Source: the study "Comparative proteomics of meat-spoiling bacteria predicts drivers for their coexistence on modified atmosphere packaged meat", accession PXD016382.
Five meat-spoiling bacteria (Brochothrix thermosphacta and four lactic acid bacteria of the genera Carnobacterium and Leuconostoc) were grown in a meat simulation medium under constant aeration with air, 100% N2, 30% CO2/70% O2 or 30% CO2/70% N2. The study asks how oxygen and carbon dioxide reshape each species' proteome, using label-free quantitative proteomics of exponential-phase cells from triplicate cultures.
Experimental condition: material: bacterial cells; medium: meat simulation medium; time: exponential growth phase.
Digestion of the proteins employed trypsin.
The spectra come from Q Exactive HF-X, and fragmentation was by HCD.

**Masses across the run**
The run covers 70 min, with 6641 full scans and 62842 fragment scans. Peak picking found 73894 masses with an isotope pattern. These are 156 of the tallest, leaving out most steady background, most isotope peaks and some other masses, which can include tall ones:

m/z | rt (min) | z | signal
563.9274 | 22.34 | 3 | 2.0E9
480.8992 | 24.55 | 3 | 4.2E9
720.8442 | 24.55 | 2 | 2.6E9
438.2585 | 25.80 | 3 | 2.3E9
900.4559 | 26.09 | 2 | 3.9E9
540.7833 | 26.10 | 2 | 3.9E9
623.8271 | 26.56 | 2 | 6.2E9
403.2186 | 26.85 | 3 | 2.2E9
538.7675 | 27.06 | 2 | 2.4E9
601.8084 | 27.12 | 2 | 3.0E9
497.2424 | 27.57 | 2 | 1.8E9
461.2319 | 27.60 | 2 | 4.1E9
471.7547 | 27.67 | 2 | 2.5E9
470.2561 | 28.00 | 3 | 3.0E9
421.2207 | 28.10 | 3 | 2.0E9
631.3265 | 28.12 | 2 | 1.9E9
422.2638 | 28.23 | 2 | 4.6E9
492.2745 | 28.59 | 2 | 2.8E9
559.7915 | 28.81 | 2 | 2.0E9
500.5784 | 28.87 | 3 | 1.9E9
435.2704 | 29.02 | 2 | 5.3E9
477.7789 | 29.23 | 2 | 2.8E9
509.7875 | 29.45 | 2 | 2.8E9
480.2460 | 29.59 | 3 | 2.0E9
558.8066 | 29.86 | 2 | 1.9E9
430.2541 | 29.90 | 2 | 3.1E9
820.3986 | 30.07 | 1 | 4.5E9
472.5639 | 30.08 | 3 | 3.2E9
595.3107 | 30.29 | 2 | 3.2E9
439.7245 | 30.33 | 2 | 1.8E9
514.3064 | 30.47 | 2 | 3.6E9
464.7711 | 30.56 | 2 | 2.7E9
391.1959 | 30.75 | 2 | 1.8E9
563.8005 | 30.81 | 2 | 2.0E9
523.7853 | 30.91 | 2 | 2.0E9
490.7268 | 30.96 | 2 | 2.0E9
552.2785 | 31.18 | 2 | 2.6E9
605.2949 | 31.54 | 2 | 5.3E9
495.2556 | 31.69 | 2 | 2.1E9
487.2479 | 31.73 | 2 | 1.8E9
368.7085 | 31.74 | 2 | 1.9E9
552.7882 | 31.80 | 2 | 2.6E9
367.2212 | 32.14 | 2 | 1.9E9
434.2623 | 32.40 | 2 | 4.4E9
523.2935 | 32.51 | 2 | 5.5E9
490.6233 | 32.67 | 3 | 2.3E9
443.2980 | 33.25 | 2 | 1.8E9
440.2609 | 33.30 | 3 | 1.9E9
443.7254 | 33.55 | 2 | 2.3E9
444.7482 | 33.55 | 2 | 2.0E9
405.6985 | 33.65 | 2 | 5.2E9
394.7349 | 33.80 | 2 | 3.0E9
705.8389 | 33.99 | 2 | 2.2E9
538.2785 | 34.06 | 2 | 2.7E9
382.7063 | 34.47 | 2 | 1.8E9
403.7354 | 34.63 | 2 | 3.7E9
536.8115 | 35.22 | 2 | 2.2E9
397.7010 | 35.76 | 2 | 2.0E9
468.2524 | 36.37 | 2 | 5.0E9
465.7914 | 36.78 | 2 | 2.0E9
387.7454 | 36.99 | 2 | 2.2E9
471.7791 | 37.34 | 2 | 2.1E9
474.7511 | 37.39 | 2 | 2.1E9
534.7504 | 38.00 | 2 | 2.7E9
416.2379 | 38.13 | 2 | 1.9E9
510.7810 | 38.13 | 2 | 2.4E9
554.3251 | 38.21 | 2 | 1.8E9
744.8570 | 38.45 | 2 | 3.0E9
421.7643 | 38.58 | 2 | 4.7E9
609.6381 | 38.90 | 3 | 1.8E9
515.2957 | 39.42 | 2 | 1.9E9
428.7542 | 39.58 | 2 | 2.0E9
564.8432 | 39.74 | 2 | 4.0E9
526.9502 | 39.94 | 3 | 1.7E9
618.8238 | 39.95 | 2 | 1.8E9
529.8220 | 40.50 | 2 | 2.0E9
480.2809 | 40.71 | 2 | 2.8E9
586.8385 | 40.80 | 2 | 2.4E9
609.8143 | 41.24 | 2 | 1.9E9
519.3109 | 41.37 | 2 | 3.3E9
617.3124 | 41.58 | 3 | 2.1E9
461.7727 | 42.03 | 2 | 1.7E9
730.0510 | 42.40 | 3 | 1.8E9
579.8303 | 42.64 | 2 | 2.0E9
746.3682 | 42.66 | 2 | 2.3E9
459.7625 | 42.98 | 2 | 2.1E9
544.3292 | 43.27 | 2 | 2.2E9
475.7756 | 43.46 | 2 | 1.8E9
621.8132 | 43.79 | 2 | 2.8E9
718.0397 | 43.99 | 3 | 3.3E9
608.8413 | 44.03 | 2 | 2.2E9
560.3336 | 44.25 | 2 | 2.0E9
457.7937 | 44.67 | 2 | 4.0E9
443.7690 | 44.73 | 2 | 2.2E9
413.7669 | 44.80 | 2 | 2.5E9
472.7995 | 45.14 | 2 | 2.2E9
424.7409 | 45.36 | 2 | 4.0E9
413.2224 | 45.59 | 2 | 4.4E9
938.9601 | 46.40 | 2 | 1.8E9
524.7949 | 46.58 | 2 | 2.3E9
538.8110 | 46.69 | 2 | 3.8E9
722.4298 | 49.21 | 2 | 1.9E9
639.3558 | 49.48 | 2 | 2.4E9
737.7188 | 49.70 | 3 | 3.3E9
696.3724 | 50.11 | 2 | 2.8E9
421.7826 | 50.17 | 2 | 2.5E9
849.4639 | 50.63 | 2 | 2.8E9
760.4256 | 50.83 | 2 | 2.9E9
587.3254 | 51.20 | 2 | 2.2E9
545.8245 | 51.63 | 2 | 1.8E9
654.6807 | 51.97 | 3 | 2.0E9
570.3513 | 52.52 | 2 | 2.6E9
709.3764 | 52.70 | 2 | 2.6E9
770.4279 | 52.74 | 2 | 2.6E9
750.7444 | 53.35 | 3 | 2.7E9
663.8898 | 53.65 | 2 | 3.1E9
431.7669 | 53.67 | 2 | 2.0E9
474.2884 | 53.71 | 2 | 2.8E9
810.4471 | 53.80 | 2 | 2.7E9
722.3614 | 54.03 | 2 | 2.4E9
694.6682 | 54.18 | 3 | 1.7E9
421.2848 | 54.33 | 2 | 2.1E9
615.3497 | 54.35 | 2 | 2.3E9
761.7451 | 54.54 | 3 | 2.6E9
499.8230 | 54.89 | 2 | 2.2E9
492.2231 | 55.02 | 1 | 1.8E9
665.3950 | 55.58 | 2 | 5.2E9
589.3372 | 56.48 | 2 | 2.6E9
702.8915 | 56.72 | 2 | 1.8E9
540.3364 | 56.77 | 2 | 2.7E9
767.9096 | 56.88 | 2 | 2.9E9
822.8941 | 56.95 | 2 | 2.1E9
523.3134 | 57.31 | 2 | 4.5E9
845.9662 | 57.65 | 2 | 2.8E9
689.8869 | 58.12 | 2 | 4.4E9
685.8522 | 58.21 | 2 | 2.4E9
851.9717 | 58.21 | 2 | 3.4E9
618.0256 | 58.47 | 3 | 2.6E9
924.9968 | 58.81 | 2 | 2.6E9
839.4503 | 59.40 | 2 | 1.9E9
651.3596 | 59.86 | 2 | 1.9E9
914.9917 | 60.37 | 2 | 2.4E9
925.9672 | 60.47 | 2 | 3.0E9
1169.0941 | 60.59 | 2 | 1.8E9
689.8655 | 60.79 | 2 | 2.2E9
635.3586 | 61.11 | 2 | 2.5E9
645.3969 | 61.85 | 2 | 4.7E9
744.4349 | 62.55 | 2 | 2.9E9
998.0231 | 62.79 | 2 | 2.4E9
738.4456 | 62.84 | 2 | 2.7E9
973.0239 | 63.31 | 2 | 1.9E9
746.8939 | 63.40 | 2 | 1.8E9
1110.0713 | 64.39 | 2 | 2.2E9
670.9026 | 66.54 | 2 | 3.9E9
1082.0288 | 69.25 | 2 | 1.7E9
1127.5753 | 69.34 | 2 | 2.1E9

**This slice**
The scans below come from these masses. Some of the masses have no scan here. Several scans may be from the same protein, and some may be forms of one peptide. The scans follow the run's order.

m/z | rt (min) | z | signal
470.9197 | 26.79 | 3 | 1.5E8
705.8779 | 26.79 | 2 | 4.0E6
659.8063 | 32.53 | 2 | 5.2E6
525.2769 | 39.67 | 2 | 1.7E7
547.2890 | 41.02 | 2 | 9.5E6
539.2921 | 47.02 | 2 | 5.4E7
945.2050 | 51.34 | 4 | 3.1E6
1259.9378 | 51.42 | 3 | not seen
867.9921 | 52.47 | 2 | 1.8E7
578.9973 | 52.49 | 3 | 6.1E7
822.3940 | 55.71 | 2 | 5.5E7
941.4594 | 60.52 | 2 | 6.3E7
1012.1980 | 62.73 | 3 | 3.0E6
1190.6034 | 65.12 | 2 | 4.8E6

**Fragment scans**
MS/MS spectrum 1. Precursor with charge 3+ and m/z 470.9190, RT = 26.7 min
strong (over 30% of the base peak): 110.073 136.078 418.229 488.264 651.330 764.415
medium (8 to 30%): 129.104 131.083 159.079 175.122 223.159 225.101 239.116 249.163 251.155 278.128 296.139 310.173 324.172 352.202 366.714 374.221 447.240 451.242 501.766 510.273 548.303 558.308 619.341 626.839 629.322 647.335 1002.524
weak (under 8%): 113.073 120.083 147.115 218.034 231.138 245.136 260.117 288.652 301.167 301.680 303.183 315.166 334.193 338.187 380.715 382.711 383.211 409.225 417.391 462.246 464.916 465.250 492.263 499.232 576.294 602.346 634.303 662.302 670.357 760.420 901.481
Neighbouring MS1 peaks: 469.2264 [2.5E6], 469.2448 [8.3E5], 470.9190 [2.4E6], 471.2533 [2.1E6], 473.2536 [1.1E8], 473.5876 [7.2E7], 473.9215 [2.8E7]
Sequences that fit:
#1 ASHITHLYNAQR | 0.99
Peak identities: {"Imm-H": 110.073, "a2": 131.083, "Imm-Y": 136.078, "b2": 159.079, "y1": 175.122, "HI-CO internal": 223.159, "SH internal": 225.101, "TH internal": 239.116, "HI internal": 251.155, "b3-H2O": 278.128, "b3": 296.139, "y2": 303.183, "b6-H2O++": 315.166, "b6++": 324.172, "HIT-H2O internal": 334.193, "SHI internal": 338.187, "HIT internal": 352.202, "y3": 374.221, "b7++": 380.715, "y6++": 382.711, "b4": 409.225, "y10+++": 418.229, "y11+++": 447.240, "y7++": 451.242, "b8++": 462.246, "precursor-H2O+++": 464.916, "precursor-H2O+++ isotope": 465.250, "y4": 488.264, "b5-H2O": 492.263, "y8++": 501.766, "b5": 510.273, "y9++": 558.308, "a6": 619.341, "y10++": 626.839, "b6-H2O": 629.322, "y5-NH3": 634.303, "b6": 647.335, "y5": 651.330, "y11++": 670.357, "b7": 760.420, "y6": 764.415, "y7": 901.481, "y8": 1002.524}

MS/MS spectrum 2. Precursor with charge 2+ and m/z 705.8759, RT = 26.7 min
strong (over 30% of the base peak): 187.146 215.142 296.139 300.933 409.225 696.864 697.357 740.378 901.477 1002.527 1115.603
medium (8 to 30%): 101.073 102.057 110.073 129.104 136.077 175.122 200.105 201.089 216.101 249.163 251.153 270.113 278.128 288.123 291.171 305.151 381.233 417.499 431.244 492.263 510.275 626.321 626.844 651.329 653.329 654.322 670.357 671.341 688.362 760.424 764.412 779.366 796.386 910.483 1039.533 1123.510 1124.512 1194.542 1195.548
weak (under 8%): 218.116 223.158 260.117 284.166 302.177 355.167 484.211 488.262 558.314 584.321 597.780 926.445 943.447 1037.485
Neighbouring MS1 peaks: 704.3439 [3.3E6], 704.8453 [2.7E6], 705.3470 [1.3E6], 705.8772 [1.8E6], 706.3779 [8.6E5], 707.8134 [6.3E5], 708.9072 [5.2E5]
Same neutral mass as scan 1, at another charge and at about the same time. Recurring here: scan 1's y4, y5, y6, y7, y8, y9++, y10++ and y11++.
Sequences that fit:
#1 ASHITHLYNAQR | 0.99
Peak identities: {"Imm-Q": 101.073, "Imm-H": 110.073, "Imm-Y": 136.077, "y1": 175.122, "IT-CO internal": 187.146, "AQ internal": 200.105, "IT internal": 215.142, "HI-CO internal": 223.158, "HI internal": 251.153, "b3-H2O": 278.128, "b3": 296.139, "a4": 381.233, "b4": 409.225, "y4": 488.262, "b5-H2O": 492.263, "b5": 510.275, "y9++": 558.314, "y10++": 626.844, "y5": 651.329, "y11++": 670.357, "precursor-H2O++": 696.864, "precursor-NH3++": 697.357, "b7": 760.424, "y6": 764.412, "y7": 901.477, "y8": 1002.527, "y9": 1115.603}

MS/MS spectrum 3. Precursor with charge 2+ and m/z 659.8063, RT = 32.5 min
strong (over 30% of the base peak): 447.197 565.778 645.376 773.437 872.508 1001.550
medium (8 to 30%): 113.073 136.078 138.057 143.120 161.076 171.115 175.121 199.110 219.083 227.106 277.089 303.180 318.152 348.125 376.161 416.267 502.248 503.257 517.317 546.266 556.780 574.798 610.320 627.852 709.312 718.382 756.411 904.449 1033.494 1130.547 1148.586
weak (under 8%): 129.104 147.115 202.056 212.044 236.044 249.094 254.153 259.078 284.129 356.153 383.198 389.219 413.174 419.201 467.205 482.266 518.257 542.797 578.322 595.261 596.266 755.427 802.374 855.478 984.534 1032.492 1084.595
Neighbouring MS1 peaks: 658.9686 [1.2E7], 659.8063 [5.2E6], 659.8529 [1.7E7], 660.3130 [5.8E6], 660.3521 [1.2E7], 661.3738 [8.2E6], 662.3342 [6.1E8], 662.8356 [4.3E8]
Sequences that fit:
#1 GMPEGESELGGQK | 0.90
Peak identities: {"y1-H2O": 129.104, "y1": 147.115, "a2": 161.076, "y4": 389.219, "y11++": 565.778, "y7": 718.382, "y9": 904.449, "y10": 1033.494, "y11": 1130.547}
Further peaks fit a co-eluting peptide: VAM[Oxidation]EVQQTLQR [z=2] - b2 171.115, y1 175.121, y2 303.180, b3 318.152, y3 416.267, b4 447.197, y4 517.317, b5 546.266, y5 645.376, y6 773.437, y7 872.508, y8 1001.550, y9 1148.586

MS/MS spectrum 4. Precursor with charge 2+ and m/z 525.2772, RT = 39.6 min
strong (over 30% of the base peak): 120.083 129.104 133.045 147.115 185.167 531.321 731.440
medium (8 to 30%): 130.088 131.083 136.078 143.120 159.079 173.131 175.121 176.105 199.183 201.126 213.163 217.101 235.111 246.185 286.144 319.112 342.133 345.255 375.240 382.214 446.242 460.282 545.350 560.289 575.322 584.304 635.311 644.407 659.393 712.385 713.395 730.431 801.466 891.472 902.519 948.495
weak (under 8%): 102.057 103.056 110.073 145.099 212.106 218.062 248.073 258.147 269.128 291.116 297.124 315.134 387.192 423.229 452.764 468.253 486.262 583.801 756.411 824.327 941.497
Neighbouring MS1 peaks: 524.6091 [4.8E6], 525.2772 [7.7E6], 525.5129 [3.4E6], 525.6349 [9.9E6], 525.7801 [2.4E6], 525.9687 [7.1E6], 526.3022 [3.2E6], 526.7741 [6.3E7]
Sequences that fit:
#1 TGC[Carbamidomethyl]SIADVVK | 0.99
Peak identities: {"y1-H2O": 129.104, "y1-NH3": 130.088, "a2": 131.083, "Imm-C(cam)": 133.045, "y1": 147.115, "b2": 159.079, "y2": 246.185, "ADV internal": 286.144, "a3": 291.116, "b3": 319.112, "y3": 345.255, "SIAD internal": 387.192, "y8++": 446.242, "y4": 460.282, "y5": 531.321, "y6": 644.407, "y7": 731.440, "y8": 891.472, "y9": 948.495}

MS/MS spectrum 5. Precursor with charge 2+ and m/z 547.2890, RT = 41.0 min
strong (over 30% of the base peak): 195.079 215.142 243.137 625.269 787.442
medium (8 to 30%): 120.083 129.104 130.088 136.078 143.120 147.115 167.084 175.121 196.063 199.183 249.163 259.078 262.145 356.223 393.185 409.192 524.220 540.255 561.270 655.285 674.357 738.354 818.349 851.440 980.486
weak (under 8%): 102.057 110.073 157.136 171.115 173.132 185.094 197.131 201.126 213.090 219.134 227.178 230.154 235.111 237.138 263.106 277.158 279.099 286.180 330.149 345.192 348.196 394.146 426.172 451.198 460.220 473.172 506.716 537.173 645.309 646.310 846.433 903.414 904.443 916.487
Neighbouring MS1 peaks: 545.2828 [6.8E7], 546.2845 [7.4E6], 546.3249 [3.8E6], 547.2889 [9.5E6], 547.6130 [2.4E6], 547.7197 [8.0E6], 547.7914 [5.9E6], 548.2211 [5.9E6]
Sequences that fit:
#1 IELITDSM[Oxidation]R | 0.99
Peak identities: {"Imm-E": 102.057, "y1": 175.121, "a2": 215.142, "b2": 243.137, "y3-CH4SO": 345.192, "b3": 356.223, "y3": 409.192, "y4-CH4SO": 460.220, "y4": 524.220, "y5-CH4SO": 561.270, "y5": 625.269, "y6-CH4SO": 674.357, "y6": 738.354, "y7-CH4SO": 787.442, "y7": 851.440, "y8-CH4SO": 916.487, "y8": 980.486}

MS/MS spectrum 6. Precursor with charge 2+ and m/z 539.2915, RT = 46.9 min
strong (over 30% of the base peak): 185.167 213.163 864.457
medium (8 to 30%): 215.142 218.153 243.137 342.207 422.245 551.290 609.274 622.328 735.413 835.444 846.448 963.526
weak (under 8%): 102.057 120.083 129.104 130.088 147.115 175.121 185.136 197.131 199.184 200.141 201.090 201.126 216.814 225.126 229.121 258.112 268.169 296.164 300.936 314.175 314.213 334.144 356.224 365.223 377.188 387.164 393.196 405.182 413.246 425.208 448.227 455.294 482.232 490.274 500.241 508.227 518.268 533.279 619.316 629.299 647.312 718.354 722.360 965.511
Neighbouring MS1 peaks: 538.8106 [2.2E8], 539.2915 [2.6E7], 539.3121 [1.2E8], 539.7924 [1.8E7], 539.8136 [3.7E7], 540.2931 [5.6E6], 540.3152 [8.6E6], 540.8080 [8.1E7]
Relative to scan 5, the neutral mass is about 15.99 Da lighter. Shared peaks include that scan's b2, b3 and y1. Shifted by that mass: scan 5's y3 to 393.196, y4 to 508.227, y5 to 609.274, y6 to 722.360, y7 to 835.444.
Sequences that fit:
#1 IELITDSMR | 0.90
Peak identities: {"Imm-E": 102.057, "y1": 175.121, "a2": 215.142, "b2-H2O": 225.126, "b2": 243.137, "b3": 356.224, "y3": 393.196, "y4": 508.227, "y5": 609.274, "y6": 722.360, "y7": 835.444}
Further peaks fit a co-eluting peptide: IVELAEGFAK [z=2] - y1 147.115, b2 213.163, y2 218.153, b3 342.207, y3 365.223, y4 422.245, b4 455.294, y5 551.290, y6 622.328, y7 735.413, y8 864.457, y9 963.526

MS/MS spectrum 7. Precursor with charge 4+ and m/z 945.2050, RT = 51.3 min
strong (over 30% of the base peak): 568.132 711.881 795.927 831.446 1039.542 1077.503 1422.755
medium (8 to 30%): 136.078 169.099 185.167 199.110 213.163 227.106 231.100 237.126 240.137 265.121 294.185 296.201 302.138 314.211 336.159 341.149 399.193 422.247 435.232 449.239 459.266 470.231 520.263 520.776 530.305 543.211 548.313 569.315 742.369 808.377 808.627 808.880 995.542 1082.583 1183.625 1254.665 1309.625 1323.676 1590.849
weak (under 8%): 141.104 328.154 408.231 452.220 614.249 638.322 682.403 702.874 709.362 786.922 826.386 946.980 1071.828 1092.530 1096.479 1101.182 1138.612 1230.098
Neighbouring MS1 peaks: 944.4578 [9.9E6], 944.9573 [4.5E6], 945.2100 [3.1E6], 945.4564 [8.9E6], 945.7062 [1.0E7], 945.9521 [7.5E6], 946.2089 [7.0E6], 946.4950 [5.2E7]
Sequences that fit:
#1 LVTYAPENSDASAFEEYC[Carbamidomethyl]VEHNIVPSIGHSNATR | 0.90
Peak identities: {"Imm-Y": 136.078, "a2": 185.167, "b2": 213.163, "b3-H2O": 296.201, "b3": 314.211, "TYA internal": 336.159, "PEN internal": 341.149, "VTYA internal": 435.232, "b4-H2O": 459.266, "b5-H2O": 530.305, "PENSD internal": 543.211, "b5": 548.313, "PENSDA internal": 614.249, "y7": 742.369, "y10": 1039.542, "b29+++": 1077.503, "y30+++": 1101.182, "y11": 1138.612, "y21++": 1230.098}

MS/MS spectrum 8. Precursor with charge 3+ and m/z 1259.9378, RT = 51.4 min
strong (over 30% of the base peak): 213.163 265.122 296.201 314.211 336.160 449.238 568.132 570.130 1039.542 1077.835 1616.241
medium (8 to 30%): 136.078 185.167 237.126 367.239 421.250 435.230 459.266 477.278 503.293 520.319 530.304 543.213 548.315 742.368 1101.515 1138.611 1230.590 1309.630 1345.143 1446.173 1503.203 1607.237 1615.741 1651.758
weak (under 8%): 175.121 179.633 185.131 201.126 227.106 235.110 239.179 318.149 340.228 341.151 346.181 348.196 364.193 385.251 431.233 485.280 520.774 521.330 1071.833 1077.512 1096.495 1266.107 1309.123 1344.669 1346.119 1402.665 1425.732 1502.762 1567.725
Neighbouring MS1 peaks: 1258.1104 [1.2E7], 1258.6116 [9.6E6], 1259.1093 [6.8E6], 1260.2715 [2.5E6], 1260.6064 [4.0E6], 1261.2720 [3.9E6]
The same neutral mass as scan 7, in a different charge state and at about the same time. The peaks in common include that scan's b2, b3, b5, y7, y10 and y11.
Sequences that fit:
#1 LVTYAPENSDASAFEEYC[Carbamidomethyl]VEHNIVPSIGHSNATR | 0.90
Peak identities: {"Imm-Y": 136.078, "y1": 175.121, "a2": 185.167, "b2": 213.163, "b3-H2O": 296.201, "b3": 314.211, "TYA-H2O internal": 318.149, "TYA internal": 336.160, "PEN internal": 341.151, "VTY-H2O internal": 346.181, "VTY internal": 364.193, "VTYA internal": 435.230, "b4-H2O": 459.266, "b4": 477.278, "a5": 520.319, "b5-H2O": 530.304, "PENSD internal": 543.213, "b5": 548.315, "y7": 742.368, "y10": 1039.542, "y11": 1138.611, "b12-H2O": 1230.590, "y23++": 1309.123, "y23++ isotope": 1309.630, "b29-NH3++": 1607.237}

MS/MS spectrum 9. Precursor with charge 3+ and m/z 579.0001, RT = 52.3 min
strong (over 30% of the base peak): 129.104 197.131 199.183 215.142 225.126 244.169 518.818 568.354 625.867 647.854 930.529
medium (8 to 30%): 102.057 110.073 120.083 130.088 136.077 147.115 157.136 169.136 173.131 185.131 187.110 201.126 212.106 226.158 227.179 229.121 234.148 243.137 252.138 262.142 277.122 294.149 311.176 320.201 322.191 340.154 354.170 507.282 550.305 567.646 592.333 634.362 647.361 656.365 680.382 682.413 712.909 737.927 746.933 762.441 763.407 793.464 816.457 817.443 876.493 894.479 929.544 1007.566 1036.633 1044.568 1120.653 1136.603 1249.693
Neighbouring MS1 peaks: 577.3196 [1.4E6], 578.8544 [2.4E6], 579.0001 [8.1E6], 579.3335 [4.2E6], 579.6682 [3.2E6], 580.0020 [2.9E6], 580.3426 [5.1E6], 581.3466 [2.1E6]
Sequences that fit:
#1 NPVIQGIHLEGPFVSK | 0.99
Peak identities: {"Imm-E": 102.057, "Imm-H": 110.073, "Imm-F": 120.083, "y1-H2O": 129.104, "y1-NH3": 130.088, "y1": 147.115, "b2": 212.106, "y2": 234.148, "b3-NH3": 294.149, "b3": 311.176, "y9++": 507.282, "y11++": 592.333, "y6": 634.362, "y12-H2O++": 647.361, "y12-NH3++": 647.854, "y12++": 656.365, "y13++": 712.909, "y14++": 762.441, "y7": 763.407, "y8": 876.493}

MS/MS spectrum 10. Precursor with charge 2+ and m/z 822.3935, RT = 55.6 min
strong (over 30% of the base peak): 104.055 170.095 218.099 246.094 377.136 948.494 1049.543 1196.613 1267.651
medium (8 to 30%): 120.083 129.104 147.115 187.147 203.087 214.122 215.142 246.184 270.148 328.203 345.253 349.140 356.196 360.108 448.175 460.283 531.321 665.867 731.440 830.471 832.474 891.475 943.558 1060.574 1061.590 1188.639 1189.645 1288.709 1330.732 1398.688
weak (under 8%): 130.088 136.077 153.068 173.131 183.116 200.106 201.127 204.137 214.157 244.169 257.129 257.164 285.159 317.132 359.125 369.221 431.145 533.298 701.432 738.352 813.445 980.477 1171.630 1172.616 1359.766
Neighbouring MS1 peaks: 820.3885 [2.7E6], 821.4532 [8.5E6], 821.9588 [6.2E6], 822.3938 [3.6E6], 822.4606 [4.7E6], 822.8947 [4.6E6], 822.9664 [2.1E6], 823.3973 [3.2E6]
Compared with scan 4, this peptide measures about 594.23 Da heavier. Recurring here: scan 4's y1, y2, y3, y4, y5, y7, y8 and y9.
Sequences that fit:
#1 NMMAFTGC[Carbamidomethyl]SIADVVK | 0.99
Peak identities: {"Imm-M": 104.055, "Imm-F": 120.083, "y1-H2O": 129.104, "y1-NH3": 130.088, "y1": 147.115, "SI-CO internal": 173.131, "SI-H2O internal": 183.116, "SI internal": 201.127, "MA internal": 203.087, "a2": 218.099, "b2": 246.094, "y2": 246.184, "y3": 345.253, "a3": 349.140, "b3-H2O": 359.125, "b3-NH3": 360.108, "b3": 377.136, "b4-NH3": 431.145, "b4": 448.175, "y4": 460.283, "y5": 531.321, "y7": 731.440, "y8": 891.475, "y9": 948.494, "y10": 1049.543, "y11": 1196.613, "y12": 1267.651, "y13": 1398.688}
Further peaks fit a co-eluting peptide: GVGAAVQDIANLSIEGK [z=2] - y2 204.137, b3 214.122, b4 285.159, b5 356.196, y5 533.298

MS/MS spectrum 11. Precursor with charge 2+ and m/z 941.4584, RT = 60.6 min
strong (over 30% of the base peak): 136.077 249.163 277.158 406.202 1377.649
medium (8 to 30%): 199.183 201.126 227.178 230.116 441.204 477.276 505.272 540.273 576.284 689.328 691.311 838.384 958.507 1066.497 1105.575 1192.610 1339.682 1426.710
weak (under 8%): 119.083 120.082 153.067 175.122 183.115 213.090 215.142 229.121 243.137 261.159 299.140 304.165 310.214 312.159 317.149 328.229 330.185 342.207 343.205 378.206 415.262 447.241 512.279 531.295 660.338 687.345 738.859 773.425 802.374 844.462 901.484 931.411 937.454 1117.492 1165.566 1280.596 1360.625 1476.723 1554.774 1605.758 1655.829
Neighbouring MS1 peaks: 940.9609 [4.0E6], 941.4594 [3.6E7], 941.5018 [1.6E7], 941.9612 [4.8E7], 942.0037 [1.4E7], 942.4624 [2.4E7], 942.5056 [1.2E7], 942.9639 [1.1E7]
Sequences that fit:
#1 YIEVPDVEVFDEWNK | 0.99
Peak identities: {"Imm-F": 120.082, "Imm-Y": 136.077, "EV-CO internal": 201.126, "PD internal": 213.090, "IE-CO internal": 215.142, "EV internal": 229.121, "IE internal": 243.137, "a2": 249.163, "y2": 261.159, "b2": 277.158, "VPD internal": 312.159, "IEV internal": 342.207, "a3": 378.206, "b3": 406.202, "EVPD internal": 441.204, "y3": 447.241, "a4": 477.276, "b4": 505.272, "PDVEV internal": 540.273, "y4": 576.284, "PDVEVF internal": 687.345, "y11++": 689.328, "y5": 691.311, "y12++": 738.859, "y6": 838.384, "y7": 937.454, "y8": 1066.497, "y9": 1165.566, "y10": 1280.596, "y11-NH3": 1360.625, "y11": 1377.649, "y12": 1476.723, "y13": 1605.758}

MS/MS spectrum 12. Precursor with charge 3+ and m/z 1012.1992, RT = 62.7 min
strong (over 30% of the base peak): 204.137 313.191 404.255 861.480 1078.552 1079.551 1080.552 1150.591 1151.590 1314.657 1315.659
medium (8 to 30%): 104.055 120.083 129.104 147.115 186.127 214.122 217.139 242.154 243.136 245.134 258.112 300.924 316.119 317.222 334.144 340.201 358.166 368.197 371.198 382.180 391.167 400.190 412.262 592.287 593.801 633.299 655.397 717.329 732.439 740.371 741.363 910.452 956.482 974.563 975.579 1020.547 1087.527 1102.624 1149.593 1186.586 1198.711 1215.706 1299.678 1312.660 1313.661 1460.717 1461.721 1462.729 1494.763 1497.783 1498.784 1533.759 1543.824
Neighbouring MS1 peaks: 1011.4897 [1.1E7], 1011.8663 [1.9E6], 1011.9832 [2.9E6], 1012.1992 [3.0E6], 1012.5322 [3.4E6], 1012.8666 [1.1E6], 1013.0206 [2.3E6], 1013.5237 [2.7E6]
Sequences that fit:
#1 GAIEVGKDADMVIFDQELQLENTISLGK picked at isotope +1 | 0.90
#2 GAIEVGKDADMVIFDQ[Deamidated]ELQLENTISLGK | 0.10
Peak identities for the first candidate: {"Imm-M": 104.055, "Imm-F": 120.083, "y1-H2O": 129.104, "y1": 147.115, "y2-H2O": 186.127, "y2": 204.137, "b3": 242.154, "y3": 317.222, "b4": 371.198, "FDQ internal": 391.167, "y4": 404.255, "b12++": 593.801, "y7": 732.439, "y8": 861.480, "b10": 956.482, "y9": 974.563, "b20-NH3++": 1078.552, "b11": 1087.527, "y10": 1102.624, "b21++": 1151.590, "b12": 1186.586, "y11": 1215.706, "b13": 1299.678, "b24++": 1315.659}

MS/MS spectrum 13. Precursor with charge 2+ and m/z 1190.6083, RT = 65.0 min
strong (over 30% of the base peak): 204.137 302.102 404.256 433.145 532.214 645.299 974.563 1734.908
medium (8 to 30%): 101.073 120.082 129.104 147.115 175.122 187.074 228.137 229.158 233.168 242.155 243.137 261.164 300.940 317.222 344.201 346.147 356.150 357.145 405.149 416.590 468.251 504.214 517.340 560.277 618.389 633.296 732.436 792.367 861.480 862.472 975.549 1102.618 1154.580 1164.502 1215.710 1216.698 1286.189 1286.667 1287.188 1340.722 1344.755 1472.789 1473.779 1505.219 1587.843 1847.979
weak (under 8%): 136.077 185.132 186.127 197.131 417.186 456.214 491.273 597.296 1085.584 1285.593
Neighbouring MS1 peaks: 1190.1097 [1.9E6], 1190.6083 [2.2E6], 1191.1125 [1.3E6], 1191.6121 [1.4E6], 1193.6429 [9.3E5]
Sequences that fit:
#1 DADMVIFDQELQLENTISLGK picked at isotope +1 | 0.99
Peak identities: {"Imm-Q": 101.073, "Imm-F": 120.082, "y1-H2O": 129.104, "y1": 147.115, "y2-H2O": 186.127, "b2": 187.074, "y2": 204.137, "IF-CO internal": 233.168, "LQ internal": 242.155, "EL internal": 243.137, "IF internal": 261.164, "b3": 302.102, "y3": 317.222, "DMV internal": 346.147, "y4": 404.256, "a4": 405.149, "ADMV internal": 417.186, "b4": 433.145, "MVIF internal": 491.273, "y5": 517.340, "b5": 532.214, "y6": 618.389, "b6": 645.299, "y7": 732.436, "b7": 792.367, "y8": 861.480, "y9": 974.563, "y10": 1102.618, "b10": 1164.502, "y11": 1215.710, "y12": 1344.755, "y14": 1587.843, "y15": 1734.908}

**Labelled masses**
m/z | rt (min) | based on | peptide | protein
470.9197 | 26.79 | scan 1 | ASHITHLYNAQR | nagA
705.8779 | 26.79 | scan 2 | ASHITHLYNAQR | nagA
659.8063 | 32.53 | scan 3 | GMPEGESELGGQK | nagA
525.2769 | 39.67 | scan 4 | TGC[Carbamidomethyl]SIADVVK | nagA
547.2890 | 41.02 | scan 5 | IELITDSM[Oxidation]R | nagA
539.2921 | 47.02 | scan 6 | IELITDSMR | nagA
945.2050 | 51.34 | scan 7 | LVTYAPENSDASAFEEYC[Carbamidomethyl]VEHNIVPSIGHSNATR | nagA
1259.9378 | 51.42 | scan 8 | LVTYAPENSDASAFEEYC[Carbamidomethyl]VEHNIVPSIGHSNATR | nagA
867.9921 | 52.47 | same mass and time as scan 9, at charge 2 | NPVIQGIHLEGPFVSK | nagA
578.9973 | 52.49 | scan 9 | NPVIQGIHLEGPFVSK | nagA
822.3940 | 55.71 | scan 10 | NMMAFTGC[Carbamidomethyl]SIADVVK | nagA
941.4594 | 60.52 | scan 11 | YIEVPDVEVFDEWNK | nagA
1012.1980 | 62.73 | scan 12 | GAIEVGKDADMVIFDQELQLENTISLGK picked at isotope +1 | nagA
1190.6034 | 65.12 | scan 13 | DADMVIFDQELQLENTISLGK picked at isotope +1 | nagA

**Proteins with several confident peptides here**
- Scans 1, 2, 3, 4, 5, 6, 7, 8, 9, 10, 11, 12 and 13: 10 peptides of N-acetylglucosamine-6-phosphate deacetylase (nagA, A0AAW9JQN7). These scans cover residues 120-135, 145-159, 167-200, 208-219, 266-274, 277-289, 317-331 and 347-374 of its 377 residues.